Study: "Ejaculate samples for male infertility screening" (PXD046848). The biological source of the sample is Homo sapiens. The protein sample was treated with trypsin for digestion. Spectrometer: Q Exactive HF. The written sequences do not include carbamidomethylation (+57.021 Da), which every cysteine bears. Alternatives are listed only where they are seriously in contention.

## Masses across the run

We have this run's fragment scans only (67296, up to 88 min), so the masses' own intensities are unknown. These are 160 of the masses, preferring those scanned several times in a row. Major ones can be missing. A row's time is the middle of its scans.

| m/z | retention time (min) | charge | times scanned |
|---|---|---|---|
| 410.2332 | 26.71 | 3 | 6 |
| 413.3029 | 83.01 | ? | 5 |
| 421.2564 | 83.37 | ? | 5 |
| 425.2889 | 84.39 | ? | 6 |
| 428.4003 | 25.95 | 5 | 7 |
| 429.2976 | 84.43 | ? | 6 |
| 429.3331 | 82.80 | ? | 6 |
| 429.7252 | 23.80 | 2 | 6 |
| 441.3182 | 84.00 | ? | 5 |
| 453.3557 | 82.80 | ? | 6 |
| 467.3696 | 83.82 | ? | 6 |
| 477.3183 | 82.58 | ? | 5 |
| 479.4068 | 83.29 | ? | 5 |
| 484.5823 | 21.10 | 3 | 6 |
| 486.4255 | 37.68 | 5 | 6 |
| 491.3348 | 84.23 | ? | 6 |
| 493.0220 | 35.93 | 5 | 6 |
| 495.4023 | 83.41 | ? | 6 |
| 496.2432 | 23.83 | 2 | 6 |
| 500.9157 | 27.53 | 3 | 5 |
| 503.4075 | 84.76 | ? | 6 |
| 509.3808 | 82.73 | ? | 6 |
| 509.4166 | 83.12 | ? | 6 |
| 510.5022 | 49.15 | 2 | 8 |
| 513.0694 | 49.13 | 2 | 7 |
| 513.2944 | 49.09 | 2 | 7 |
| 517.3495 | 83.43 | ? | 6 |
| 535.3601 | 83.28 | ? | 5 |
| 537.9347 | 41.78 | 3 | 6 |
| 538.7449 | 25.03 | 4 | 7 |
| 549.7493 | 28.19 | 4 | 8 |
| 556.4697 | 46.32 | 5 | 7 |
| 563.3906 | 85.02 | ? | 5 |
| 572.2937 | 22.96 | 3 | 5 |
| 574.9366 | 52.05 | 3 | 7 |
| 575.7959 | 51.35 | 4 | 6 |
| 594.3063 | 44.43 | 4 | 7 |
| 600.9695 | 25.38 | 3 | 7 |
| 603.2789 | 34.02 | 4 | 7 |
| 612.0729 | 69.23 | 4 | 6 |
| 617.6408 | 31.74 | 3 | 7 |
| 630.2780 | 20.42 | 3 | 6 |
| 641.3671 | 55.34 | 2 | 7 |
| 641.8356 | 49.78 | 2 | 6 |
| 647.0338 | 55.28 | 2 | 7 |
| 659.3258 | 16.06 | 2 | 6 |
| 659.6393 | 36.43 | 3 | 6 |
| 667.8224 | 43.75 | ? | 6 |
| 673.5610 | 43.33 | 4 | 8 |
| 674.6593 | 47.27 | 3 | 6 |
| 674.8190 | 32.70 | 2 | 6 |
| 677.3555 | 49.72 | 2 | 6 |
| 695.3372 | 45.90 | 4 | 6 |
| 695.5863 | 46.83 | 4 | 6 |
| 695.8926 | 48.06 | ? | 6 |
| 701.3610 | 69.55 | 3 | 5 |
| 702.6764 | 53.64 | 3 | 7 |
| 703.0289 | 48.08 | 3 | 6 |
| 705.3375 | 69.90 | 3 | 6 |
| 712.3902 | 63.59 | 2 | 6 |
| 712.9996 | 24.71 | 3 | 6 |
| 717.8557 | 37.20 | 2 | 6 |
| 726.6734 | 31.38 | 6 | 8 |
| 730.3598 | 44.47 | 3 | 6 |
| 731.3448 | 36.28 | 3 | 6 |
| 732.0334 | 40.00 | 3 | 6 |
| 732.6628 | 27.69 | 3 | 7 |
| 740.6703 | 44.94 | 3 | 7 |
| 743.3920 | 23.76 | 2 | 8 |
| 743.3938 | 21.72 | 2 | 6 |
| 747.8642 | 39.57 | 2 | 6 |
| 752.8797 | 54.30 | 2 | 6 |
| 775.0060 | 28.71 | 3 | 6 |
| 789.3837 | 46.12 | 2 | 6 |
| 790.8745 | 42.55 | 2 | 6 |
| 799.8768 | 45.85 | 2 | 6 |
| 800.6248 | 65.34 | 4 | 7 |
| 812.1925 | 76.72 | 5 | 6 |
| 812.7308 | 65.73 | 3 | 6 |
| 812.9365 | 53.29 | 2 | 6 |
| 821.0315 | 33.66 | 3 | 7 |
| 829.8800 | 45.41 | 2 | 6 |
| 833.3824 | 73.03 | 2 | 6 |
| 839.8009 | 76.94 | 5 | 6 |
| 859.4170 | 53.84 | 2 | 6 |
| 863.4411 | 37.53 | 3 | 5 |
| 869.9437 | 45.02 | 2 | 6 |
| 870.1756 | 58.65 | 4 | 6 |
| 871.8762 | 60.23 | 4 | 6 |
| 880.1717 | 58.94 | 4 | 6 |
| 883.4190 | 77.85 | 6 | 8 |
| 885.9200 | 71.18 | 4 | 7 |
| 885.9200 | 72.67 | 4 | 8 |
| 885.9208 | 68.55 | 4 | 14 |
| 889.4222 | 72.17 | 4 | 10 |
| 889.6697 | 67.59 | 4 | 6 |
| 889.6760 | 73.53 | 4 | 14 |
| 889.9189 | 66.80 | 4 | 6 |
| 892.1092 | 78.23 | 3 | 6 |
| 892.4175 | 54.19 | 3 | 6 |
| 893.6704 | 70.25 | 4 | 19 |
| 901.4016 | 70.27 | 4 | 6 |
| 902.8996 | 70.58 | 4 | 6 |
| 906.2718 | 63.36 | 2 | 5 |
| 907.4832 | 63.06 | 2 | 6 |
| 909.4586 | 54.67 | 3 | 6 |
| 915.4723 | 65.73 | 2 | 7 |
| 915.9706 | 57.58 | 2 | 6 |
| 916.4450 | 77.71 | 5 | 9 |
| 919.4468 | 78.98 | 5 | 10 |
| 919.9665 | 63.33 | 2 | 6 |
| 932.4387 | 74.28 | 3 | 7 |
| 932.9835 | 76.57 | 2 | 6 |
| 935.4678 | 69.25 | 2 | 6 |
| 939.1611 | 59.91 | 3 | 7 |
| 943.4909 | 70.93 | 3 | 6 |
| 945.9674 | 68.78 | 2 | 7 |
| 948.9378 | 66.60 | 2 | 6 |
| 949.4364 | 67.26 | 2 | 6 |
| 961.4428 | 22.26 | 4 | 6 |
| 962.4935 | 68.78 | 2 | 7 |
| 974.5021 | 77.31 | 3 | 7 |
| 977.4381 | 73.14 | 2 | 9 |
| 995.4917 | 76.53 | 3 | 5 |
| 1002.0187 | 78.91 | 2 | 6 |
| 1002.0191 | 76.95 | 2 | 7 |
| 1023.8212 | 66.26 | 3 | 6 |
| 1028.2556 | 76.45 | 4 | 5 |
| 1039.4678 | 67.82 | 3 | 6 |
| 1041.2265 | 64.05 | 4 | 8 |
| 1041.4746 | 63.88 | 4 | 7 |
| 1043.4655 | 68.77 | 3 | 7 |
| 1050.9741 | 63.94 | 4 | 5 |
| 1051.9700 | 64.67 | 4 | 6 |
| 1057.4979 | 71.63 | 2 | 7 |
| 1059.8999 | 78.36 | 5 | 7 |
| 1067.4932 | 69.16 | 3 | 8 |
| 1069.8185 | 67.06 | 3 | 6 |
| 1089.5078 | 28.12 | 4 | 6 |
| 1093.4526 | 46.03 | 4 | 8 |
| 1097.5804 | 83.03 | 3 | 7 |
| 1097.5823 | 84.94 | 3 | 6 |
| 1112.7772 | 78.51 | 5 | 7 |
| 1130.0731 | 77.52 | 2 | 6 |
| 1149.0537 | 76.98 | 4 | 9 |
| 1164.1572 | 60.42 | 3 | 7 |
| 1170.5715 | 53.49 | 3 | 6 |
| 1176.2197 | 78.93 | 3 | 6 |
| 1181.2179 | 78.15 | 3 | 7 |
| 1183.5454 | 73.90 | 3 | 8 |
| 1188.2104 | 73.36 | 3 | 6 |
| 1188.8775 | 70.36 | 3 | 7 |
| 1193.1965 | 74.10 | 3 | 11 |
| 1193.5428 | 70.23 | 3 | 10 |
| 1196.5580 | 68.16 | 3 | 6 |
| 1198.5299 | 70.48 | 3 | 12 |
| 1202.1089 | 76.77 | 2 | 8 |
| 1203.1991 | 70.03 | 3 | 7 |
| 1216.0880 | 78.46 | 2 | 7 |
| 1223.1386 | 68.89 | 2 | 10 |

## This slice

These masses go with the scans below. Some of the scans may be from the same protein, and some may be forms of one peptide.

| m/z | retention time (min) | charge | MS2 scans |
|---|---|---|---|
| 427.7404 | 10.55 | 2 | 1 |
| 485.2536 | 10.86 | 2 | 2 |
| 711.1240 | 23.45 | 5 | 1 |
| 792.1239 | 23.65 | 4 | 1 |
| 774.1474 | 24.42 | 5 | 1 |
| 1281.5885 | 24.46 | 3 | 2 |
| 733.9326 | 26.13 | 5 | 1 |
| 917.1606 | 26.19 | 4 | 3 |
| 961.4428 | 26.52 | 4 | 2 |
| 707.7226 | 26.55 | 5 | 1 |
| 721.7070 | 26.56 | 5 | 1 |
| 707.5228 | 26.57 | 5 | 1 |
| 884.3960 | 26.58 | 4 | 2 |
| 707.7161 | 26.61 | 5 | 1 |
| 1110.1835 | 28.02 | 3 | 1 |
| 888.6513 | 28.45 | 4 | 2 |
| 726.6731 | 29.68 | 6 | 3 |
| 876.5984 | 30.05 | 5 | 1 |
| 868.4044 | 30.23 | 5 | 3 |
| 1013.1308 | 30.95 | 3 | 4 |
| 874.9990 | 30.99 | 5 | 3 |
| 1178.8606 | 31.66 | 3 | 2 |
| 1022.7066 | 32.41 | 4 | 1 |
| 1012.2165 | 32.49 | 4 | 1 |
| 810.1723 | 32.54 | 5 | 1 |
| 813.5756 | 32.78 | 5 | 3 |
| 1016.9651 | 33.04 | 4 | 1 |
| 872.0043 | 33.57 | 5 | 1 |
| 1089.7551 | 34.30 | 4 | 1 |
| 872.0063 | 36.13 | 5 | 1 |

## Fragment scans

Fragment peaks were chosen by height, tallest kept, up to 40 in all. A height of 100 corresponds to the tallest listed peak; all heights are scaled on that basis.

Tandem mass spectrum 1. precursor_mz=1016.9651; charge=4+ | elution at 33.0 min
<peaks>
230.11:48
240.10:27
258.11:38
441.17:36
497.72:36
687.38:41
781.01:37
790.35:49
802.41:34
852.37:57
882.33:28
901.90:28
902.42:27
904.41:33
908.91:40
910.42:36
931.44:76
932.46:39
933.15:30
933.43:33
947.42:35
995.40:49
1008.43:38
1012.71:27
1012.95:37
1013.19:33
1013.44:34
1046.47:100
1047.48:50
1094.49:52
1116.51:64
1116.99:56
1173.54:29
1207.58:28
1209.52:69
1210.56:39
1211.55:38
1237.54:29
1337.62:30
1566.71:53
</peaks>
Assignment: QESSESHNIVITEHEVAQDDHLTQQYN(+0.98)EDRNPIST
How sure: probable, 90%
Labelled peaks: 687.38 is y6; 802.41 is y7; 931.44 is y8; 1046.47 is y9; 1209.52 is y10; 1337.62 is y11; 1566.71 is y13; 908.91 is y15 2+; 1237.54 is y21 2+; 258.11 is b2; 910.42 is b16 2+; 240.10 is b2-H2O; 882.33 is b8-NH3; 441.17 is b8-H2O 2+; 995.40 is b9-NH3; 497.72 is b9-H2O 2+; 1094.49 is b10-NH3; 1207.58 is b11-NH3; 852.37 is b15-NH3 2+; 901.90 is b16-NH3 2+; 1116.51 is b20-NH3 2+; 230.11 is a2; 1012.71 is prec-NH3 4+; 1012.95 is prec-NH3 4+ isotope; 1013.19 is prec-NH3 4+ 2nd isotope; 1013.44 is prec-NH3 4+ 3rd isotope

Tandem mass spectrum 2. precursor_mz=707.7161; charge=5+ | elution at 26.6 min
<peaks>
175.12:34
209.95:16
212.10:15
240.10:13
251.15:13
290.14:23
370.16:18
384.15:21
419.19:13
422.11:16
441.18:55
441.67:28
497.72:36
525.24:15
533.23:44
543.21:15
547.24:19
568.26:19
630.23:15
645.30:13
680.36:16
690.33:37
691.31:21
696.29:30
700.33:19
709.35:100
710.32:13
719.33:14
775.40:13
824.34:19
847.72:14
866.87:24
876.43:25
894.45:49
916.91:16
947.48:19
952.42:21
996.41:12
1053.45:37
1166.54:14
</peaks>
Assignment: (-17.03)-QESSESHNIVITEHEVAQDDHLTQQYNEDR
How sure: probable, 90%
Labelled peaks: 175.12 is y1; 290.14 is y2; 419.19 is y3; 533.23 is y4; 696.29 is y5; 824.34 is y6; 952.42 is y7; 1053.45 is y8; 1166.54 is y9; 866.87 is y14 2+; 719.33 is b13 2+; 710.32 is b13-H2O 2+

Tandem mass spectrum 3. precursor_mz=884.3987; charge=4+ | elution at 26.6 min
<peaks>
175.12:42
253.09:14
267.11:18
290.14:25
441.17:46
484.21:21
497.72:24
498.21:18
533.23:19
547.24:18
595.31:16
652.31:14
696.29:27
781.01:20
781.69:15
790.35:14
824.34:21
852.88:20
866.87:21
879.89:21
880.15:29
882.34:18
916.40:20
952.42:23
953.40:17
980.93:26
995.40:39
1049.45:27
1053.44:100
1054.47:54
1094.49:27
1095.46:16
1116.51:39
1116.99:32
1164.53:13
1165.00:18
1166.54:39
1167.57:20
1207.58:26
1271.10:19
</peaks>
The same neutral mass as scan 2, at another charge and at about the same time. The peaks in common include scan 2's y2, y4, y5, y6, y7, y8, y9 and y14 2+.
Assignment: (-17.03)-QESSESHNIVITEHEVAQDDHLTQQYNEDR
How sure: confident, 99%
Labelled peaks: 175.12 is y1; 290.14 is y2; 533.23 is y4; 696.29 is y5; 824.34 is y6; 952.42 is y7; 1053.44 is y8; 1166.54 is y9; 652.31 is y10 2+; 866.87 is y14 2+; 916.40 is y15 2+; 980.93 is y16 2+; 1049.45 is y17 2+; 1164.53 is y19 2+; 882.34 is b8; 995.40 is b9; 498.21 is b9 2+; 1094.49 is b10; 1207.58 is b11; 1116.51 is b20 2+; 790.35 is b21 3+; 879.89 is prec-H2O 4+; 880.15 is prec-NH3 4+; 253.09 is internal DH; 267.11 is internal EH; 441.17 is internal SESH

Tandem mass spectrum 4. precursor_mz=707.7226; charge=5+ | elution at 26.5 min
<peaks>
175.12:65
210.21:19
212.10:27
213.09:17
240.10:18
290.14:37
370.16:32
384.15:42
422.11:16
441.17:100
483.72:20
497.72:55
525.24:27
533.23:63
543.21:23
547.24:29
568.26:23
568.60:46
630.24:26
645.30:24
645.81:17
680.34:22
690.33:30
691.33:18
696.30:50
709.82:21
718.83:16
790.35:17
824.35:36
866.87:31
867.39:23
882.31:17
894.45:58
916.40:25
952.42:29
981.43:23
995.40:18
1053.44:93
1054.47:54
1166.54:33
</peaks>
The same neutral mass as scan 3, at another charge and at about the same time. The peaks in common include that scan's y2, y4, y5, y6, y7, y9, y14 2+ and y15 2+.
Assignment: (-17.03)-QESSESHNIVITEHEVAQDDHLTQQYNEDR
How sure: probable, 90%
Labelled peaks: 175.12 is y1; 290.14 is y2; 533.23 is y4; 696.30 is y5; 824.35 is y6; 952.42 is y7; 1166.54 is y9; 709.82 is y11 2+; 866.87 is y14 2+; 916.40 is y15 2+; 882.31 is b8; 995.40 is b9; 568.60 is b15 3+; 790.35 is b21 3+; 645.81 is b12-H2O 2+; 213.09 is a2

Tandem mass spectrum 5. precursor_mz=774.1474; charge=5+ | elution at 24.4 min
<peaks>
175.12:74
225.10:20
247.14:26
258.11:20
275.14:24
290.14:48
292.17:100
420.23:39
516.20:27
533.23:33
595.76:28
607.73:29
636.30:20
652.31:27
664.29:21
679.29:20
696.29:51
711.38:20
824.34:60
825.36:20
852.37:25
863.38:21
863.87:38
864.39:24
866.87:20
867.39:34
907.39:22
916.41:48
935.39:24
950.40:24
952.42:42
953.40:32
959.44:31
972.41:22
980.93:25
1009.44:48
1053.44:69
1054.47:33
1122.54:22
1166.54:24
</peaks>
Compared with scan 4, the neutral mass is about 332.12 Da heavier. Shared peaks include that scan's y2, y4, y5, y6, y7, y9, y14 2+ and y15 2+. Shifted by that mass, divided by the ion's charge: that scan's b15 3+ to 679.29 (b17 3+ here).
Assignment: YKQESSESHNIVITEHEVAQDDHLTQQYNEDR plus an aluminium ion in place of three protons (+23.958 Da), site not determined
How sure: probable, 90%
Labelled peaks: 175.12 is y1; 290.14 is y2; 533.23 is y4; 696.29 is y5; 824.34 is y6; 952.42 is y7; 1053.44 is y8; 1166.54 is y9; 866.87 is y14 2+; 916.41 is y15 2+; 980.93 is y16 2+; 292.17 is b2; 420.23 is b3; 275.14 is b4 2+; 636.30 is b5; 852.37 is b7; 595.76 is b10 2+; 652.31 is b11 2+; 679.29 is b17 3+; 516.20 is y4-NH3; 258.11 is y4-H2O 2+; 935.39 is y7-NH3; 972.41 is y16-NH3 2+; 1009.44 is b17-H2O 2+; 225.10 is internal SH

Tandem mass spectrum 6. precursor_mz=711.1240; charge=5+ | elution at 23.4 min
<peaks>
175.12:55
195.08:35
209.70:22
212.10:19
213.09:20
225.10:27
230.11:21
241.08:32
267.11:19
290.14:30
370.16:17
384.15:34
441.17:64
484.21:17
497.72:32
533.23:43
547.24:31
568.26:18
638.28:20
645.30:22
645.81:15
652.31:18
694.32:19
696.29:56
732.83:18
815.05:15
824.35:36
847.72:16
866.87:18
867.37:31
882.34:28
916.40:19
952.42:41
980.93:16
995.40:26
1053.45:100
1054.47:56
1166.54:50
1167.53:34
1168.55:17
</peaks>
Relative to scan 4, this peptide measures about 17.01 Da heavier. Shared peaks include that scan's y2, y4, y5, y6, y7, y9, y14 2+ and y15 2+.
Assignment: QESSESHNIVITEHEVAQDDHLTQQYNEDR
How sure: probable, 90%
Labelled peaks: 175.12 is y1; 290.14 is y2; 533.23 is y4; 696.29 is y5; 824.35 is y6; 952.42 is y7; 1053.45 is y8; 1166.54 is y9; 652.31 is y10 2+; 866.87 is y14 2+; 916.40 is y15 2+; 980.93 is y16 2+; 241.08 is b2-NH3; 384.15 is b7-H2O 2+; 441.17 is b8-H2O 2+; 995.40 is b9-NH3; 497.72 is b9-H2O 2+; 547.24 is b10-H2O 2+; 230.11 is a2; 225.10 is internal SH; 267.11 is internal EH

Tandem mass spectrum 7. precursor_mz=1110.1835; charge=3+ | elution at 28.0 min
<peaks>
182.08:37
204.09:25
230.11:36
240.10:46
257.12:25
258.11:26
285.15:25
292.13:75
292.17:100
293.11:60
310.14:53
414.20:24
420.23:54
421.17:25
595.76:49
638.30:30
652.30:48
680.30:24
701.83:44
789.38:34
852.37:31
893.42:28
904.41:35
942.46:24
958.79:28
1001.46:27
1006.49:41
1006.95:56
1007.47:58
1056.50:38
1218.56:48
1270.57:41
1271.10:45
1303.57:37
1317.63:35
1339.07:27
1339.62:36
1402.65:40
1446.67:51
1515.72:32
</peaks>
Compared with scan 5, the neutral mass is about 538.17 Da lighter. The peaks in common include scan 5's b2, b3, b7, b10 2+ and b11 2+.
Assignment: YKQESSESHNIVITEHEVAQDDHLTQQY
How sure: confident, 99%
Labelled peaks: 182.08 is y1; 310.14 is y2; 789.38 is y6; 904.41 is y7; 1218.56 is y10; 1317.63 is y11; 1446.67 is y12; 292.17 is b2; 420.23 is b3; 852.37 is b7; 595.76 is b10 2+; 1303.57 is b11; 652.30 is b11 2+; 1402.65 is b12; 701.83 is b12 2+; 1515.72 is b13; 1006.49 is b17 2+; 1270.57 is b22 2+; 292.13 is y2-H2O; 293.11 is y2-NH3; 421.17 is y3-NH3; 230.11 is internal TQ; 240.10 is internal QE-H2O; 257.12 is internal QQ; 258.11 is internal QE

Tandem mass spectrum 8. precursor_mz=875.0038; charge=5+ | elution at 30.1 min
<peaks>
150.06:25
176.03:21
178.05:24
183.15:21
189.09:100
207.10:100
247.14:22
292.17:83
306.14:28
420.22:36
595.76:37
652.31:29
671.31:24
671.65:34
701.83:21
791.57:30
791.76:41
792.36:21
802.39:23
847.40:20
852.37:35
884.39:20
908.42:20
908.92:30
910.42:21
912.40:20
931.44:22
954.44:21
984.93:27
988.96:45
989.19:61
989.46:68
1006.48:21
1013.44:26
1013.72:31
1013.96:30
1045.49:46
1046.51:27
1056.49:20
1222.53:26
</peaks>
Assignment: YKQESSESHNIVITEHEVAQDDH(+15.99)LTQQYNEDRNPIST
How sure: unlikely, 25%
Lower-ranked matches: YKQESSESHNIVITEH(+15.99)EVAQDDHLTQQYNEDRNPIST - unlikely, 10%
Labelled peaks (best match): 207.10 is y2; 931.44 is y8; 1045.49 is y9; 292.17 is b2; 420.22 is b3; 852.37 is b7; 595.76 is b10 2+; 652.31 is b11 2+; 701.83 is b12 2+; 1006.48 is b17 2+; 671.31 is b17 3+; 847.40 is b22 3+; 189.09 is y2-H2O

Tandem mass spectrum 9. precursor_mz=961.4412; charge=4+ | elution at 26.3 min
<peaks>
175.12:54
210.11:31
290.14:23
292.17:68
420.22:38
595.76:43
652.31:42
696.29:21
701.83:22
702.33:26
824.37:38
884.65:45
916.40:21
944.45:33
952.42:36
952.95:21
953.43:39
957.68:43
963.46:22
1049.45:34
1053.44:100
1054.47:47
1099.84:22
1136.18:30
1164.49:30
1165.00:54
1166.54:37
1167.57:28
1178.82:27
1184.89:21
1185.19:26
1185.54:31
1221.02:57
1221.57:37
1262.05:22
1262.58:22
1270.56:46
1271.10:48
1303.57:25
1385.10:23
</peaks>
Compared with scan 5, this peptide measures about 23.96 Da lighter. Recurring here: scan 5's b11 2+, y1, y2, y5, y7, y8, y9 and y15 2+.
Assignment: YKQESSESHNIVITEHEVAQDDHLTQQYNEDR
How sure: probable, 90%
Labelled peaks: 175.12 is y1; 290.14 is y2; 696.29 is y5; 952.42 is y7; 1053.44 is y8; 1166.54 is y9; 916.40 is y15 2+; 1049.45 is y17 2+; 1164.49 is y19 2+; 1221.02 is y20 2+; 292.17 is b2; 420.22 is b3; 595.76 is b10 2+; 1303.57 is b11; 652.31 is b11 2+; 701.83 is b12 2+; 1270.56 is b22 2+; 1185.19 is b30 3+; 1262.05 is b22-NH3 2+; 702.33 is b12 2+ isotope; 953.43 is y7 isotope; 1165.00 is y19 2+ isotope

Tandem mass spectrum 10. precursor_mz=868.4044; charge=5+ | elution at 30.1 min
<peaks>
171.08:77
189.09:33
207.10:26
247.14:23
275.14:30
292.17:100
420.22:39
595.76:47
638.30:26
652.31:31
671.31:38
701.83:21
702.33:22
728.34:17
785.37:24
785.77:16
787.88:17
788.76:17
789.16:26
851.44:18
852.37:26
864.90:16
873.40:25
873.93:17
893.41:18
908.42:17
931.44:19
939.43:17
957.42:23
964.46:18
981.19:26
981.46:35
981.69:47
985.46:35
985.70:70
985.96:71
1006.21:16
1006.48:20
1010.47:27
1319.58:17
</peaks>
Assignment: YKQESSESHNIVITEHEVAQDDHLTQQYN(-17.03)EDRNPIST
How sure: unlikely, 15%
Lower-ranked matches: YKQESSESHNIVITEHEVAQDDHLTQQ(-17.03)YNEDRNPIST - unlikely, 10%; YKQESSESHNIVITEHEVAQDDHLTQQYNEDRN(-17.03)PIST - unlikely, 5%
Labelled peaks (best match): 207.10 is y2; 931.44 is y8; 1319.58 is y11; 957.42 is y16 2+; 292.17 is b2; 420.22 is b3; 275.14 is b4 2+; 852.37 is b7; 595.76 is b10 2+; 652.31 is b11 2+; 701.83 is b12 2+; 1006.48 is b17 2+; 671.31 is b17 3+; 964.46 is b25 3+; 189.09 is y2-H2O; 785.37 is y7-NH3; 1010.47 is y9-H2O; 864.90 is b15-NH3 2+; 702.33 is b12 2+ isotope

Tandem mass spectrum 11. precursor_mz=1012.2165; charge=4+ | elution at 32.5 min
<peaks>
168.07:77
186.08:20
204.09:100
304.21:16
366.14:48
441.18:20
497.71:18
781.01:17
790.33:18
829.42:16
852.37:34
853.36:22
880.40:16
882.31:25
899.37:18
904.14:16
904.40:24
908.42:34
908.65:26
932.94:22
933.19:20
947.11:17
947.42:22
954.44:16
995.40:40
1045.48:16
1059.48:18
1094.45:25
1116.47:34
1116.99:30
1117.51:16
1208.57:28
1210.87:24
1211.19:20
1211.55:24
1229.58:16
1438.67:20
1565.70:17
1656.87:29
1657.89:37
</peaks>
Assignment: QESSESHNIVIT(-18.01)EHEVAQDDHLTQQYNEDRNPIST
How sure: unlikely, 10%
Lower-ranked matches: QESSESHNIVITEHEVAQD(-18.01)DHLTQQYNEDRNPIST - unlikely, 5%; QESSESHNIVITEHEVAQDD(-18.01)HLTQQYNEDRNPIST - unlikely, 5%; QESSESHNIVITE(-18.01)HEVAQDDHLTQQYNEDRNPIST - unlikely, 5%
Labelled peaks (best match): 1045.48 is y9; 1208.57 is y10; 1565.70 is y13; 882.31 is b8-NH3; 441.18 is b8-H2O 2+; 995.40 is b9-NH3; 497.71 is b9-H2O 2+; 1094.45 is b10-NH3

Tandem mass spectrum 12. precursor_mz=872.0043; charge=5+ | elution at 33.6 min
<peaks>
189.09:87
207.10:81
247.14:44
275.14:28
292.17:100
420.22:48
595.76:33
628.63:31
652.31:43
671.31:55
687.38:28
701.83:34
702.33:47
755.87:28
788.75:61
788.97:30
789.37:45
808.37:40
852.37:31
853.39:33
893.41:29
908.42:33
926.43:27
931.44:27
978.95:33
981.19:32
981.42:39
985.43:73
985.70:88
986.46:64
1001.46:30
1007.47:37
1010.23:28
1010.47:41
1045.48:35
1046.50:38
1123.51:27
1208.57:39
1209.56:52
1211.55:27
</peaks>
Assignment: YKQESSESHNIVITEHEVAQ(+0.98)DDHLTQQYNEDRNPIST
How sure: unlikely, 25%
Lower-ranked matches: YKQESSESHNIVITEHEVAQDDHLTQ(+0.98)QYNEDRNPIST - unlikely, 25%; YKQESSESHNIVITEHEVAQDDHLTQQ(+0.98)YNEDRNPIST - unlikely, 25%; YKQESSESHNIVITEHEVAQDDHLTQQYNEDRNPIST isolated at M+1 - unlikely, 5%
Labelled peaks (best match): 207.10 is y2; 687.38 is y6; 931.44 is y8; 1045.48 is y9; 1208.57 is y10; 1123.51 is y19 2+; 292.17 is b2; 420.22 is b3; 275.14 is b4 2+; 852.37 is b7; 595.76 is b10 2+; 652.31 is b11 2+; 701.83 is b12 2+; 671.31 is b17 3+; 893.41 is b23 3+; 1007.47 is b26 3+; 189.09 is y2-H2O; 702.33 is b12 2+ isotope; 1209.56 is y10 isotope

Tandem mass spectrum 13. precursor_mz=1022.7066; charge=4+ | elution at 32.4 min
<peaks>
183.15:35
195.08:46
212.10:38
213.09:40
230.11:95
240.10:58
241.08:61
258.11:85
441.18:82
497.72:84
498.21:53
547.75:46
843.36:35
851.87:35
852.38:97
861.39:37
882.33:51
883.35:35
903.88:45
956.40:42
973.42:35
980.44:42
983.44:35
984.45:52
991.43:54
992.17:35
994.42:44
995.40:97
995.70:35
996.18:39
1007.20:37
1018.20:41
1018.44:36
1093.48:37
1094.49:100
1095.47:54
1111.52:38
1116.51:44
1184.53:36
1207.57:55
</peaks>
Assignment: QESSESHNIVITEHEVAQDDHLTQQYNEDRNPIST + an aluminium ion in place of three protons (+23.958 Da) (site open)
How sure: possible, 40%
Labelled peaks: 1184.53 is y20 2+; 258.11 is b2; 1111.52 is b10; 843.36 is y14-NH3 2+; 240.10 is b2-H2O; 241.08 is b2-NH3; 882.33 is b8-NH3; 441.18 is b8-H2O 2+; 994.42 is b9-H2O; 995.40 is b9-NH3; 497.72 is b9-H2O 2+; 498.21 is b9-NH3 2+; 1093.48 is b10-H2O; 1094.49 is b10-NH3; 1207.57 is b11-NH3; 852.38 is b15-NH3 2+; 1116.51 is b20-NH3 2+; 230.11 is a2; 1018.20 is prec-H2O 4+; 1018.44 is prec-NH3 4+; 212.10 is internal NP

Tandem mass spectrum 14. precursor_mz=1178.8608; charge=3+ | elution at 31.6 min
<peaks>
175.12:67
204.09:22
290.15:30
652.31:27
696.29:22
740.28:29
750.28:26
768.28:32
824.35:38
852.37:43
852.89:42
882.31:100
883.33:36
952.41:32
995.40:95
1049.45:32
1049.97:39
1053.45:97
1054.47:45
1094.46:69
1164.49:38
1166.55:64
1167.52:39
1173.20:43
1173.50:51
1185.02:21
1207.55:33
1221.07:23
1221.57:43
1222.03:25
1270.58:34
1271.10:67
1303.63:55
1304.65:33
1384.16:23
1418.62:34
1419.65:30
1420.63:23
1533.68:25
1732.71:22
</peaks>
Same neutral mass as scan 3, in a different charge state, but 5 min later. Recurring here: scan 3's y2, y5, y6, y7, y8, y9, y10 2+ and y17 2+.
Assignment: (-17.03)-QESSESHNIVITEHEVAQDDHLTQQYNEDR
How sure: confident, 99%
Labelled peaks: 175.12 is y1; 290.15 is y2; 696.29 is y5; 824.35 is y6; 952.41 is y7; 1053.45 is y8; 1166.55 is y9; 1303.63 is y10; 652.31 is y10 2+; 1418.62 is y11; 1533.68 is y12; 1049.45 is y17 2+; 1164.49 is y19 2+; 1221.07 is y20 2+; 1270.58 is y21 2+; 1384.16 is y23 2+; 768.28 is b7; 882.31 is b8; 995.40 is b9; 1094.46 is b10; 1207.55 is b11; 852.37 is b15 2+; 1185.02 is b21 2+; 750.28 is b7-H2O; 1419.65 is b13-H2O; 1420.63 is b13-NH3; 1049.97 is b19-H2O 2+; 1173.20 is prec-NH3 3+; 1221.57 is y20 2+ isotope

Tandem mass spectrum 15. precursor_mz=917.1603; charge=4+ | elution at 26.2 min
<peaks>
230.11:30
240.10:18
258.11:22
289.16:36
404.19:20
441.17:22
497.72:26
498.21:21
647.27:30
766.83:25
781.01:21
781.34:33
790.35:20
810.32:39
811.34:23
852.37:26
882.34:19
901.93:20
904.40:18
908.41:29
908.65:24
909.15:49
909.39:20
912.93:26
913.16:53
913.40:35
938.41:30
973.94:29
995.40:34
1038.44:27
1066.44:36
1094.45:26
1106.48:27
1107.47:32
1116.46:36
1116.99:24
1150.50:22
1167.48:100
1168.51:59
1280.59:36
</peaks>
Against scan 6, the neutral mass is about 114.03 Da heavier. Moved by the same mass: scan 6's y4 to 647.27 (y5 here), y5 to 810.32 (y6 here), y7 to 1066.44 (y8 here), y8 to 1167.48 (y9 here), y9 to 1280.59 (y10 here).
Assignment: QESSESHNIVITEHEVAQDDHLTQQYNEDRN
How sure: probable, 90%
Labelled peaks: 289.16 is y2; 404.19 is y3; 647.27 is y5; 810.32 is y6; 938.41 is y7; 1066.44 is y8; 1167.48 is y9; 1280.59 is y10; 766.83 is y12 2+; 1106.48 is y18 2+; 781.01 is y19 3+; 852.37 is y21 3+; 258.11 is b2; 1150.50 is y9-NH3; 240.10 is b2-H2O; 882.34 is b8-NH3; 441.17 is b8-H2O 2+; 995.40 is b9-NH3; 497.72 is b9-H2O 2+; 498.21 is b9-NH3 2+; 901.93 is b16-NH3 2+; 230.11 is a2; 781.34 is y19 3+ isotope

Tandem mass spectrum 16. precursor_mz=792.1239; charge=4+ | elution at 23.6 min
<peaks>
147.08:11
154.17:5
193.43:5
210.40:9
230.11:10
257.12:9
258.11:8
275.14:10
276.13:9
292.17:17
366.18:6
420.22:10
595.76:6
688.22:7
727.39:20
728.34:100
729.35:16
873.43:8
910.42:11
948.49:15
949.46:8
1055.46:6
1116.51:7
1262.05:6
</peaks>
Against scan 7, the neutral mass is about 163.06 Da lighter. Shared peaks include scan 7's b2, b3 and b10 2+. Shifted by that mass: that scan's y2 to 147.08 (y1 here).
Assignment: YKQESSESHNIVITEHEVAQDDHLTQQ
How sure: probable, 90%
Labelled peaks: 147.08 is y1; 1055.46 is y9; 292.17 is b2; 420.22 is b3; 275.14 is b4 2+; 595.76 is b10 2+; 873.43 is b15 2+; 257.12 is y2-H2O; 258.11 is y2-NH3; 1262.05 is b22-NH3 2+; 366.18 is internal HEV

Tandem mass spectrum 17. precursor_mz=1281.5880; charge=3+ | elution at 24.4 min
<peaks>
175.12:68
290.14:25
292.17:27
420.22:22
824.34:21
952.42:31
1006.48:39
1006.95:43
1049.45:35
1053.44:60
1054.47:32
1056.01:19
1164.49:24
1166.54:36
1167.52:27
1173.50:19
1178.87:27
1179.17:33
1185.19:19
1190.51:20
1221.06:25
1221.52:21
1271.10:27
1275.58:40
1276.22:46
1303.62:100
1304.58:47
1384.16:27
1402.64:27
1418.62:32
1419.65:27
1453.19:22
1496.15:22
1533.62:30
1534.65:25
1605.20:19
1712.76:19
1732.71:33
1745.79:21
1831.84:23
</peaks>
Same neutral mass as scan 9, in a different charge state, but 2 min earlier. The peaks in common include that scan's b2, b3, y1, y2, y7, y9, y17 2+ and y19 2+.
Assignment: YKQESSESHNIVITEHEVAQDDHLTQQYNEDR
How sure: confident, 99%
Labelled peaks: 175.12 is y1; 290.14 is y2; 824.34 is y6; 952.42 is y7; 1166.54 is y9; 1303.62 is y10; 1418.62 is y11; 1831.84 is y15; 1049.45 is y17 2+; 1164.49 is y19 2+; 1221.06 is y20 2+; 1384.16 is y23 2+; 292.17 is b2; 420.22 is b3; 1190.51 is b10; 1402.64 is b12; 1006.48 is b17 2+; 1056.01 is b18 2+; 1712.76 is b29 2+; 1173.50 is b10-NH3; 1275.58 is prec-H2O 3+

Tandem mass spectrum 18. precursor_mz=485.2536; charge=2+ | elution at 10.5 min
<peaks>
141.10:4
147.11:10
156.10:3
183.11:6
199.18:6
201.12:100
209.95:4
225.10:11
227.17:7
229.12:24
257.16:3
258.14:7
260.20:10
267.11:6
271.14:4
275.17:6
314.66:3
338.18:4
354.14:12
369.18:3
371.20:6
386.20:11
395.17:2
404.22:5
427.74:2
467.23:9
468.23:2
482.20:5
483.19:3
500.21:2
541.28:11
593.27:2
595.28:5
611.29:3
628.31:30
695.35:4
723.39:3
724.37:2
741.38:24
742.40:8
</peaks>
Assignment: DLLSHEQK
How sure: confident, 99%
Labelled peaks: 147.11 is y1; 275.17 is y2; 404.22 is y3; 541.28 is y4; 271.14 is y4 2+; 628.31 is y5; 314.66 is y5 2+; 741.38 is y6; 371.20 is y6 2+; 427.74 is y7 2+; 229.12 is b2; 695.35 is b6; 257.16 is y2-H2O; 258.14 is y2-NH3; 386.20 is y3-H2O; 611.29 is y5-NH3; 723.39 is y6-H2O; 724.37 is y6-NH3; 201.12 is a2; 199.18 is internal LL-CO; 225.10 is internal SH; 227.17 is internal LL; 267.11 is internal HE; 338.18 is internal LSH; 354.14 is internal SHE; 395.17 is internal HEQ; 482.20 is internal SHEQ

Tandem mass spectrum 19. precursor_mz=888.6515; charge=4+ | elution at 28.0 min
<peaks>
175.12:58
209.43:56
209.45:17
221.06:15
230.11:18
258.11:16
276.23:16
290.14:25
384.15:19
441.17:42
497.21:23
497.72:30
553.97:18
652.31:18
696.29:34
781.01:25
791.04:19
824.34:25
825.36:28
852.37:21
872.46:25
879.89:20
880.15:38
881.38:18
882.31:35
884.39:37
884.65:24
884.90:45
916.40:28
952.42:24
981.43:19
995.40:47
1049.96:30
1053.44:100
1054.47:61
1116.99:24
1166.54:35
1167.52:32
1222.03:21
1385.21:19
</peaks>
The same neutral mass as scan 6, at another charge, but 5 min later. Shared peaks include scan 6's y2, y5, y6, y7, y8, y9, y10 2+ and y15 2+.
Assignment: QESSESHNIVITEHEVAQDDHLTQQYNEDR
How sure: probable, 90%
Labelled peaks: 175.12 is y1; 290.14 is y2; 696.29 is y5; 824.34 is y6; 952.42 is y7; 1053.44 is y8; 1166.54 is y9; 652.31 is y10 2+; 916.40 is y15 2+; 258.11 is b2; 384.15 is b7-H2O 2+; 882.31 is b8-NH3; 441.17 is b8-H2O 2+; 995.40 is b9-NH3; 497.72 is b9-H2O 2+; 852.37 is b15-NH3 2+; 230.11 is a2; 884.39 is prec-NH3 4+; 884.65 is prec-NH3 4+ isotope; 884.90 is prec-NH3 4+ 2nd isotope

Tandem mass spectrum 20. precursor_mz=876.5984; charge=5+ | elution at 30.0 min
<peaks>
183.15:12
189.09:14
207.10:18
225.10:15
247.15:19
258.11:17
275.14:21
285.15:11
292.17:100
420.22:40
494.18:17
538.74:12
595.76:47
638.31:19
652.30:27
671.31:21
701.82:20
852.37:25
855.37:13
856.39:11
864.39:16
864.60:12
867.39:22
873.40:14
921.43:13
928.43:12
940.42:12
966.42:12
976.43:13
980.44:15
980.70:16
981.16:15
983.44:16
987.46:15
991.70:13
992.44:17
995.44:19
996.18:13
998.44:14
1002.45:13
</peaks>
Assignment: YKQESSESHNIVITEHEVAQDDHLTQQYNEDRNPIST with an aluminium ion in place of three protons (+23.958 Da) (unlocalised)
How sure: possible, 40%
Labelled peaks: 207.10 is y2; 292.17 is b2; 420.22 is b3; 275.14 is b4 2+; 852.37 is b7; 538.74 is b9 2+; 595.76 is b10 2+; 652.30 is b11 2+; 701.82 is b12 2+; 855.37 is b22 3+; 189.09 is y2-H2O; 225.10 is internal SH; 258.11 is internal QE

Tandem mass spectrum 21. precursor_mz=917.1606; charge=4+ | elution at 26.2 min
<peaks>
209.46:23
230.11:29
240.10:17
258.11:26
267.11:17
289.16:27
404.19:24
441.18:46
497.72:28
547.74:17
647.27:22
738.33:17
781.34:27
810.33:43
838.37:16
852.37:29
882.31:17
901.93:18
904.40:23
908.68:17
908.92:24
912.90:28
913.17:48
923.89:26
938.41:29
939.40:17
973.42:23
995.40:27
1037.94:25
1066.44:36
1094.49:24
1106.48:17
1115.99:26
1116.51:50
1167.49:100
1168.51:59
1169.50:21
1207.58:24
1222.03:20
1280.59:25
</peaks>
The same precursor as scan 15 and at about the same time. The peaks in common include that scan's y5, y6, y7, y8, y9, y10, y18 2+ and y21 3+.
Assignment: QESSESHNIVITEHEVAQDDHLTQQYNEDRN
How sure: probable, 90%
Labelled peaks: 289.16 is y2; 404.19 is y3; 647.27 is y5; 810.33 is y6; 938.41 is y7; 1066.44 is y8; 1167.49 is y9; 1280.59 is y10; 923.89 is y15 2+; 973.42 is y16 2+; 1037.94 is y17 2+; 1106.48 is y18 2+; 852.37 is y21 3+; 258.11 is b2; 240.10 is b2-H2O; 882.31 is b8-NH3; 441.18 is b8-H2O 2+; 995.40 is b9-NH3; 497.72 is b9-H2O 2+; 1094.49 is b10-NH3; 547.74 is b10-NH3 2+; 1207.58 is b11-NH3; 901.93 is b16-NH3 2+; 1115.99 is b20-H2O 2+; 1116.51 is b20-NH3 2+; 230.11 is a2; 912.90 is prec-NH3 4+; 267.11 is internal EH

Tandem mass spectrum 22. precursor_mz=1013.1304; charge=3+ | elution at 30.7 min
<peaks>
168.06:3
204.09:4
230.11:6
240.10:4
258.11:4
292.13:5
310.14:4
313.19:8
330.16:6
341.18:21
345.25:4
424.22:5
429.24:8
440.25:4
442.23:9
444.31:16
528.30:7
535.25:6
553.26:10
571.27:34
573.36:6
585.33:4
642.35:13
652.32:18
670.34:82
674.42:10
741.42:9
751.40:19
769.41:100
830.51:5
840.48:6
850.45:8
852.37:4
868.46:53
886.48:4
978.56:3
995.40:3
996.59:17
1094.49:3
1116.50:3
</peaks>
Relative to scan 19, this peptide measures about 514.21 Da lighter. Shared peaks include scan 19's b2. Shifted by that mass: scan 19's y6 to 310.14 (y2 here), y9 to 652.32 (y5 here).
Assignment: QESSESHNIVITEHEVAQDDHLTQQY
How sure: possible, 60%
Labelled peaks: 310.14 is y2; 652.32 is y5; 258.11 is b2; 292.13 is y2-H2O; 240.10 is b2-H2O; 995.40 is b9-NH3; 1094.49 is b10-NH3; 852.37 is b15-NH3 2+; 1116.50 is b20-NH3 2+; 230.11 is a2

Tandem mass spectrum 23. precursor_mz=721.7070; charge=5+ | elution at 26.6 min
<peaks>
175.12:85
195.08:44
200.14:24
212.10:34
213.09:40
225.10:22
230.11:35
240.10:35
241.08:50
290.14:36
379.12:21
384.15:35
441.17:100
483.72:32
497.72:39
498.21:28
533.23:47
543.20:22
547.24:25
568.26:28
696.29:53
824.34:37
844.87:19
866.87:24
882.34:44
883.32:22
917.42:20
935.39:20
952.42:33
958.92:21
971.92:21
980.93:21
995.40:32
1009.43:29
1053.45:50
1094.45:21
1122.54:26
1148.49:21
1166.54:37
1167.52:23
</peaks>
Assignment: QESSESHNIVITEHEVAQDDHLTQQYNEDR and an iron(III) ion in place of three protons (+52.911 Da), position not fixed by the fragments
How sure: possible, 40%
Labelled peaks: 175.12 is y1; 290.14 is y2; 533.23 is y4; 696.29 is y5; 824.34 is y6; 952.42 is y7; 1053.45 is y8; 1166.54 is y9; 866.87 is y14 2+; 980.93 is y16 2+; 971.92 is y16-H2O 2+; 240.10 is b2-H2O; 241.08 is b2-NH3; 230.11 is a2

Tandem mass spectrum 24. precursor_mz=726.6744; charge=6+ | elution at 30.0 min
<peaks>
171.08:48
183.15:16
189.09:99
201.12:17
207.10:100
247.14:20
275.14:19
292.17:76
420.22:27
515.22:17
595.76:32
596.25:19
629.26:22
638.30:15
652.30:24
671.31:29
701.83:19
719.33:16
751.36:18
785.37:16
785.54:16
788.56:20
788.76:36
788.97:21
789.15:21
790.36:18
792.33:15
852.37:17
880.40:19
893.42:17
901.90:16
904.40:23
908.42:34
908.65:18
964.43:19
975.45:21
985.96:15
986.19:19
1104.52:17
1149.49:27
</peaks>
Against scan 9, the neutral mass is about 512.27 Da heavier. Recurring here: that scan's b2, b3, b10 2+, b11 2+ and b12 2+.
Assignment: YKQESSESHNIVITEHEVAQDDHLTQQYNEDRNPIST
How sure: probable, 90%
Labelled peaks: 207.10 is y2; 292.17 is b2; 420.22 is b3; 275.14 is b4 2+; 852.37 is b7; 595.76 is b10 2+; 652.30 is b11 2+; 701.83 is b12 2+; 671.31 is b17 3+; 189.09 is y2-H2O; 785.37 is y7-NH3; 201.12 is internal IS; 515.22 is internal NEDR

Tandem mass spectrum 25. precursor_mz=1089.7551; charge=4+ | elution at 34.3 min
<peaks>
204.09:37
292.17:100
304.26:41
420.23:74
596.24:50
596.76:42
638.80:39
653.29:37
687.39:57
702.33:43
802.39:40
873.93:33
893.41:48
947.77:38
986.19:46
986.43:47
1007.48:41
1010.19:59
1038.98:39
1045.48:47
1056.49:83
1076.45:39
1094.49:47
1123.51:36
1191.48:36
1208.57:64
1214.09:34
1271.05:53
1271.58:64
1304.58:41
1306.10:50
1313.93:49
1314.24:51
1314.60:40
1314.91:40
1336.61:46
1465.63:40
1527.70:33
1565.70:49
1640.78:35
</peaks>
Compared with scan 24, the neutral mass is about 0.99 Da heavier. Recurring here: that scan's b2 and b3. Shifted by that mass, divided by the ion's charge: scan 24's b10 2+ to 596.24, b12 2+ to 702.33.
Assignment: YKQESSESHN(+0.98)IVITEHEVAQDDHLTQQYNEDRNPIST
How sure: likely, 80%
Lower-ranked matches: YKQ(+0.98)ESSESHNIVITEHEVAQDDHLTQQYNEDRNPIST - unlikely, 5%
Labelled peaks (best match): 687.39 is y6; 1045.48 is y9; 1208.57 is y10; 1336.61 is y11; 1565.70 is y13; 1640.78 is y28 2+; 292.17 is b2; 420.23 is b3; 1076.45 is b9; 1191.48 is b10; 596.24 is b10 2+; 1304.58 is b11; 702.33 is b12 2+; 873.93 is b15 2+; 1056.49 is b18 2+; 1271.05 is b22 2+; 893.41 is b23 3+; 1007.48 is b26 3+; 1313.93 is b33 3+

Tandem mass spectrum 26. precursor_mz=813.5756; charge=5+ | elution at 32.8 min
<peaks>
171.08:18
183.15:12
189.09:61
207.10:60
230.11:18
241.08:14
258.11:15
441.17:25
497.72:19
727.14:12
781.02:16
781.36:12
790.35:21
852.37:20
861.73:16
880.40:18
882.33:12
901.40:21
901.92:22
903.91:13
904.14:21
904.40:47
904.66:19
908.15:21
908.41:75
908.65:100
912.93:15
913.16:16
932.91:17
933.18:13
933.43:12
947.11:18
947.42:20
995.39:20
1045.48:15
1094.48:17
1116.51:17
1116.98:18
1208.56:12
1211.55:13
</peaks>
Against scan 1, this peptide measures about 0.99 Da lighter. Shared peaks include scan 1's b2. Moved by the same mass, divided by the ion's charge: that scan's y9 to 1045.48, y15 2+ to 908.41.
Assignment: QESSESHNIVITEHEVAQDDHLTQQYNEDRNPIST
How sure: possible, 60%
Labelled peaks: 207.10 is y2; 1045.48 is y9; 1208.56 is y10; 908.41 is y15 2+; 947.42 is y24 3+; 1211.55 is y31 3+; 258.11 is b2; 189.09 is y2-H2O; 241.08 is b2-NH3; 882.33 is b8-NH3; 441.17 is b8-H2O 2+; 995.39 is b9-NH3; 497.72 is b9-H2O 2+; 1094.48 is b10-NH3; 852.37 is b15-NH3 2+; 901.40 is b16-H2O 2+; 901.92 is b16-NH3 2+; 1116.51 is b20-NH3 2+; 230.11 is a2

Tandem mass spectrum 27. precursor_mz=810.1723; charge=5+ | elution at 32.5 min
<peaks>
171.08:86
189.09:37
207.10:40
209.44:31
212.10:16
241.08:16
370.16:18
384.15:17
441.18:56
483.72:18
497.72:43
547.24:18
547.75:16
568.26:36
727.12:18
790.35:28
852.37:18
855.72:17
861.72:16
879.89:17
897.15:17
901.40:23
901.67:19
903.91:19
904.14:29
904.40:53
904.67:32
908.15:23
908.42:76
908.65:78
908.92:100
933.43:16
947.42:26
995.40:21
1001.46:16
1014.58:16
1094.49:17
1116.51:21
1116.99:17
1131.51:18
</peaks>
Compared with scan 3, the neutral mass is about 512.26 Da heavier. Shared peaks include that scan's b9, b20 2+ and b21 3+. Moved by the same mass, divided by the ion's charge: that scan's y10 2+ to 908.42 (y15 2+ here).
Assignment: (-17.03)-QESSESHNIVITEHEVAQDDHLTQQYNEDRNPIST
How sure: probable, 90%
Labelled peaks: 207.10 is y2; 908.42 is y15 2+; 947.42 is y24 3+; 241.08 is b2; 995.40 is b9; 852.37 is b15 2+; 1001.46 is b18 2+; 1116.51 is b20 2+; 790.35 is b21 3+; 861.72 is b23 3+; 904.40 is b24 3+; 189.09 is y2-H2O; 908.92 is y15 2+ isotope

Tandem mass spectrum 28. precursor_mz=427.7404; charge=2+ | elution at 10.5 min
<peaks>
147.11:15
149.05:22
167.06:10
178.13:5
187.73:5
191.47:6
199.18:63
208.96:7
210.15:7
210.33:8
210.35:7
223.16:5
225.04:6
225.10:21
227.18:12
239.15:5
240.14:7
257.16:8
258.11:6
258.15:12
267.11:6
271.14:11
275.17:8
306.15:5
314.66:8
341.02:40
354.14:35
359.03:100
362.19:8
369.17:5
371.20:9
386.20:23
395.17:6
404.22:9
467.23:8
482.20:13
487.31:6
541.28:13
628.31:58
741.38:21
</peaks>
Relative to scan 18, the neutral mass is about 115.03 Da lighter. Recurring here: that scan's y2, y3, y4, y4 2+, y5, y5 2+, y6 and y6 2+.
Assignment: LLSHEQK
How sure: confident, 99%
Labelled peaks: 147.11 is y1; 275.17 is y2; 404.22 is y3; 541.28 is y4; 271.14 is y4 2+; 628.31 is y5; 314.66 is y5 2+; 741.38 is y6; 371.20 is y6 2+; 227.18 is b2; 257.16 is y2-H2O; 258.15 is y2-NH3; 386.20 is y3-H2O; 306.15 is y5-NH3 2+; 362.19 is y6-H2O 2+; 199.18 is a2; 258.11 is internal EQ; 267.11 is internal HE; 354.14 is internal SHE; 395.17 is internal HEQ

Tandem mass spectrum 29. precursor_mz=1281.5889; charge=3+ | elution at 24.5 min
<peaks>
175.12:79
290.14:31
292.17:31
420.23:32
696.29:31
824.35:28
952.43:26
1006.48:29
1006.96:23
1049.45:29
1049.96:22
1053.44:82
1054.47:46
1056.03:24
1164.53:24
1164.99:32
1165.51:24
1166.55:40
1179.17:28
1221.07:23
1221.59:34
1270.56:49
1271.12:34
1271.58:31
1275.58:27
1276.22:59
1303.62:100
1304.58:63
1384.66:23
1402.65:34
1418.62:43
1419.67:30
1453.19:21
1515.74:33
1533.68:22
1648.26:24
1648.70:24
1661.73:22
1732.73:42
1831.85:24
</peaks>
The same precursor as scan 17 and at about the same time. Shared peaks include that scan's y2, y6, y7, y9, y11, y15, y17 2+ and y20 2+.
Assignment: YKQESSESHNIVITEHEVAQDDHLTQQYNEDR
How sure: confident, 99%
Labelled peaks: 175.12 is y1; 290.14 is y2; 696.29 is y5; 824.35 is y6; 952.43 is y7; 1053.44 is y8; 1166.55 is y9; 1418.62 is y11; 1533.68 is y12; 1661.73 is y13; 1732.73 is y14; 1831.85 is y15; 1049.45 is y17 2+; 1164.53 is y19 2+; 1221.07 is y20 2+; 292.17 is b2; 420.23 is b3; 1303.62 is b11; 1402.65 is b12; 1515.74 is b13; 1006.48 is b17 2+; 1270.56 is b22 2+; 1384.66 is b12-H2O; 1275.58 is prec-H2O 3+

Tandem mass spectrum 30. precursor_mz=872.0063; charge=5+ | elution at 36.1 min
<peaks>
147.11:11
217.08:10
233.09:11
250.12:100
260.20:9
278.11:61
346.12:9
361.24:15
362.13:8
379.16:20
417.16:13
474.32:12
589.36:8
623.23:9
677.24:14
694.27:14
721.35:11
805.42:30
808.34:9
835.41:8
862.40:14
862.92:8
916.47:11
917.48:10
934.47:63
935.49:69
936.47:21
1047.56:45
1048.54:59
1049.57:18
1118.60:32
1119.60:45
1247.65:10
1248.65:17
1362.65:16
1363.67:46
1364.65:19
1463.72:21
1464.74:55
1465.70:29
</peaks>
Assignment: YKQESSESHNIVITEHEVAQDDHLTQQYNEDRNPIST isolated at M+1
How sure: unlikely, 25%
Lower-ranked matches: YKQESSESHN(+0.98)IVITEHEVAQDDHLTQQYNEDRNPIST - unlikely, 10%; YKQESSESHNIVITEHEVAQDDHLTQQYNEDRN(+0.98)PIST - unlikely, 10%; YKQESSESHNIVITEHEVAQDDHLTQQYN(+0.98)EDRNPIST - unlikely, 5%
Labelled peaks (best match): none

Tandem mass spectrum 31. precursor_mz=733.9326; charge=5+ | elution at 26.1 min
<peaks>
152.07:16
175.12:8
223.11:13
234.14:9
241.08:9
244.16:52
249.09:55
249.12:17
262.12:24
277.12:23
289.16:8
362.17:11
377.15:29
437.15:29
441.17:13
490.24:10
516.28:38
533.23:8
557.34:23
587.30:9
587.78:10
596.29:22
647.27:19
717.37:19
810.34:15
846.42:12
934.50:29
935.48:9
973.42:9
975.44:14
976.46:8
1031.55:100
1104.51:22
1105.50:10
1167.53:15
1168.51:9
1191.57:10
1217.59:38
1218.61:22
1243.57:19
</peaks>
Same neutral mass as scan 21, at another charge and at about the same time. The peaks in common include scan 21's y2, y5 and y16 2+.
Assignment: QESSESHNIVITEHEVAQDDHLTQQYNEDRN
How sure: possible, 60%
Labelled peaks: 289.16 is y2; 533.23 is y4; 647.27 is y5; 973.42 is y16 2+; 241.08 is b2-NH3; 441.17 is b8-H2O 2+

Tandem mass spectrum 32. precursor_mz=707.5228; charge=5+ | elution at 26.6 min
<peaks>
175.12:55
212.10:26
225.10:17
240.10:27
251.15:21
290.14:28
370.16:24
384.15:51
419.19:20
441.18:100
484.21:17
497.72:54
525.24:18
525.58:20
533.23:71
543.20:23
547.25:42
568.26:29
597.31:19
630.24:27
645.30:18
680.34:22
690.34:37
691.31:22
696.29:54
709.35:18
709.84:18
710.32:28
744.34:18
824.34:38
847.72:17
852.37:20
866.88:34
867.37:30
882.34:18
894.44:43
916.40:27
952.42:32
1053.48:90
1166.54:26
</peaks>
Assignment: QESSES(-18.01)HNIVITEHEVAQDDHLTQQYNEDR
How sure: unlikely, 20%
Lower-ranked matches: QES(-18.01)SESHNIVITEHEVAQDDHLTQQYNEDR - unlikely, 15%; QESS(-18.01)ESHNIVITEHEVAQDDHLTQQYNEDR - unlikely, 15%; QESSE(-18.01)SHNIVITEHEVAQDDHLTQQYNEDR - unlikely, 15%
Labelled peaks (best match): 175.12 is y1; 290.14 is y2; 419.19 is y3; 533.23 is y4; 696.29 is y5; 824.34 is y6; 952.42 is y7; 1053.48 is y8; 1166.54 is y9; 866.88 is y14 2+; 916.40 is y15 2+; 630.24 is b6; 384.15 is b7 2+; 441.18 is b8 2+; 497.72 is b9 2+; 547.25 is b10 2+; 525.24 is b14 3+; 568.26 is b15 3+; 744.34 is b20 3+; 240.10 is b2-H2O; 543.20 is b5-H2O; 645.30 is b12-H2O 2+; 709.84 is b13-H2O 2+; 710.32 is b13-NH3 2+; 251.15 is internal HL; 525.58 is b14 3+ isotope

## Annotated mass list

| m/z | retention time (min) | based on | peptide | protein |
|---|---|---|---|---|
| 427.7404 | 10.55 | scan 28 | LLSHEQK | SEMG2 (or a close relative) |
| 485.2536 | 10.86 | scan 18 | DLLSHEQK | SEMG2 (or a close relative) |
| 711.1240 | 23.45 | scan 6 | QESSESHNIVITEHEVAQDDHLTQQYNEDR | SEMG2 |
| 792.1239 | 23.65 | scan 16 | YKQESSESHNIVITEHEVAQDDHLTQQ | SEMG2 |
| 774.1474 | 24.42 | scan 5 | YKQESSESHNIVITEHEVAQDDHLTQQYNEDR and an aluminium ion in place of three protons (+23.958 Da), position not fixed by the fragments | SEMG2 |
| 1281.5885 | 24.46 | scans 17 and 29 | YKQESSESHNIVITEHEVAQDDHLTQQYNEDR | SEMG2 |
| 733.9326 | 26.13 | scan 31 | QESSESHNIVITEHEVAQDDHLTQQYNEDRN (uncertain) | SEMG2, if the peptide is right |
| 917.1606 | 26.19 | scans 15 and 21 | QESSESHNIVITEHEVAQDDHLTQQYNEDRN | SEMG2 |
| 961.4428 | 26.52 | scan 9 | YKQESSESHNIVITEHEVAQDDHLTQQYNEDR | SEMG2 |
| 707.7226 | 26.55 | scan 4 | (-17.03)-QESSESHNIVITEHEVAQDDHLTQQYNEDR | SEMG2 |
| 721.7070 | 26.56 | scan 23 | QESSESHNIVITEHEVAQDDHLTQQYNEDR and an iron(III) ion in place of three protons (+52.911 Da), position not fixed by the fragments (only a guess) | SEMG2, if the peptide is right |
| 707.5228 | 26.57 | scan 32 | QESSES(-18.01)HNIVITEHEVAQDDHLTQQYNEDR (only a guess) | SEMG2, if the peptide is right |
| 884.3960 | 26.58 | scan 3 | (-17.03)-QESSESHNIVITEHEVAQDDHLTQQYNEDR | SEMG2 |
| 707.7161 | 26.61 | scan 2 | (-17.03)-QESSESHNIVITEHEVAQDDHLTQQYNEDR | SEMG2 |
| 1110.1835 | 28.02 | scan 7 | YKQESSESHNIVITEHEVAQDDHLTQQY | SEMG2 |
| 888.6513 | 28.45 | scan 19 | QESSESHNIVITEHEVAQDDHLTQQYNEDR | SEMG2 |
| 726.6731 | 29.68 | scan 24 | YKQESSESHNIVITEHEVAQDDHLTQQYNEDRNPIST | SEMG2 |
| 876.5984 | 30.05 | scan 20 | YKQESSESHNIVITEHEVAQDDHLTQQYNEDRNPIST, carrying an aluminium ion in place of three protons (+23.958 Da) at an undetermined site (only a guess) | SEMG2, if the peptide is right |
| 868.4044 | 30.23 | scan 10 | YKQESSESHNIVITEHEVAQDDHLTQQYN(-17.03)EDRNPIST (only a guess) | SEMG2, if the peptide is right |
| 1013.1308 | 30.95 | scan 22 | QESSESHNIVITEHEVAQDDHLTQQY (uncertain) | SEMG2, if the peptide is right |
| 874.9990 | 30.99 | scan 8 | YKQESSESHNIVITEHEVAQDDH(+15.99)LTQQYNEDRNPIST (only a guess) | SEMG2, if the peptide is right |
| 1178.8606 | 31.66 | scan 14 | (-17.03)-QESSESHNIVITEHEVAQDDHLTQQYNEDR | SEMG2 |
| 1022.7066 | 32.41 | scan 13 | QESSESHNIVITEHEVAQDDHLTQQYNEDRNPIST + an aluminium ion in place of three protons (+23.958 Da) (site open) (only a guess) | SEMG2, if the peptide is right |
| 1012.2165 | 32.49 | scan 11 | QESSESHNIVIT(-18.01)EHEVAQDDHLTQQYNEDRNPIST (only a guess) | SEMG2, if the peptide is right |
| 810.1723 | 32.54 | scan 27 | (-17.03)-QESSESHNIVITEHEVAQDDHLTQQYNEDRNPIST | SEMG2 |
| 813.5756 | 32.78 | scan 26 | QESSESHNIVITEHEVAQDDHLTQQYNEDRNPIST (uncertain) | SEMG2, if the peptide is right |
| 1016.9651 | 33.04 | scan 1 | QESSESHNIVITEHEVAQDDHLTQQYN(+0.98)EDRNPIST | SEMG2 |
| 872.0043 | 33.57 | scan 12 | YKQESSESHNIVITEHEVAQ(+0.98)DDHLTQQYNEDRNPIST (modification uncertain) | SEMG2 |
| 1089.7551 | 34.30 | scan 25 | YKQESSESHN(+0.98)IVITEHEVAQDDHLTQQYNEDRNPIST (site uncertain) | SEMG2 |
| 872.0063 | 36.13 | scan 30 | YKQESSESHNIVITEHEVAQDDHLTQQYNEDRNPIST isolated at M+1 (only a guess) | SEMG2, if the peptide is right |

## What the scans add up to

- Scans 1, 2, 3, 4, 5, 6, 7, 9, 12, 14, 15, 16, 17, 18, 19, 21, 24, 25, 27, 28 and 29: 9 peptides of Semenogelin-2 (SEMG2, Q02383). These scans cover residues 536-543 and 546-582 of its 582 residues. 2 of the peptides could also come from a close relative. Scans 8, 10, 11, 13, 20, 22, 23, 26, 30, 31 and 32 may belong here too.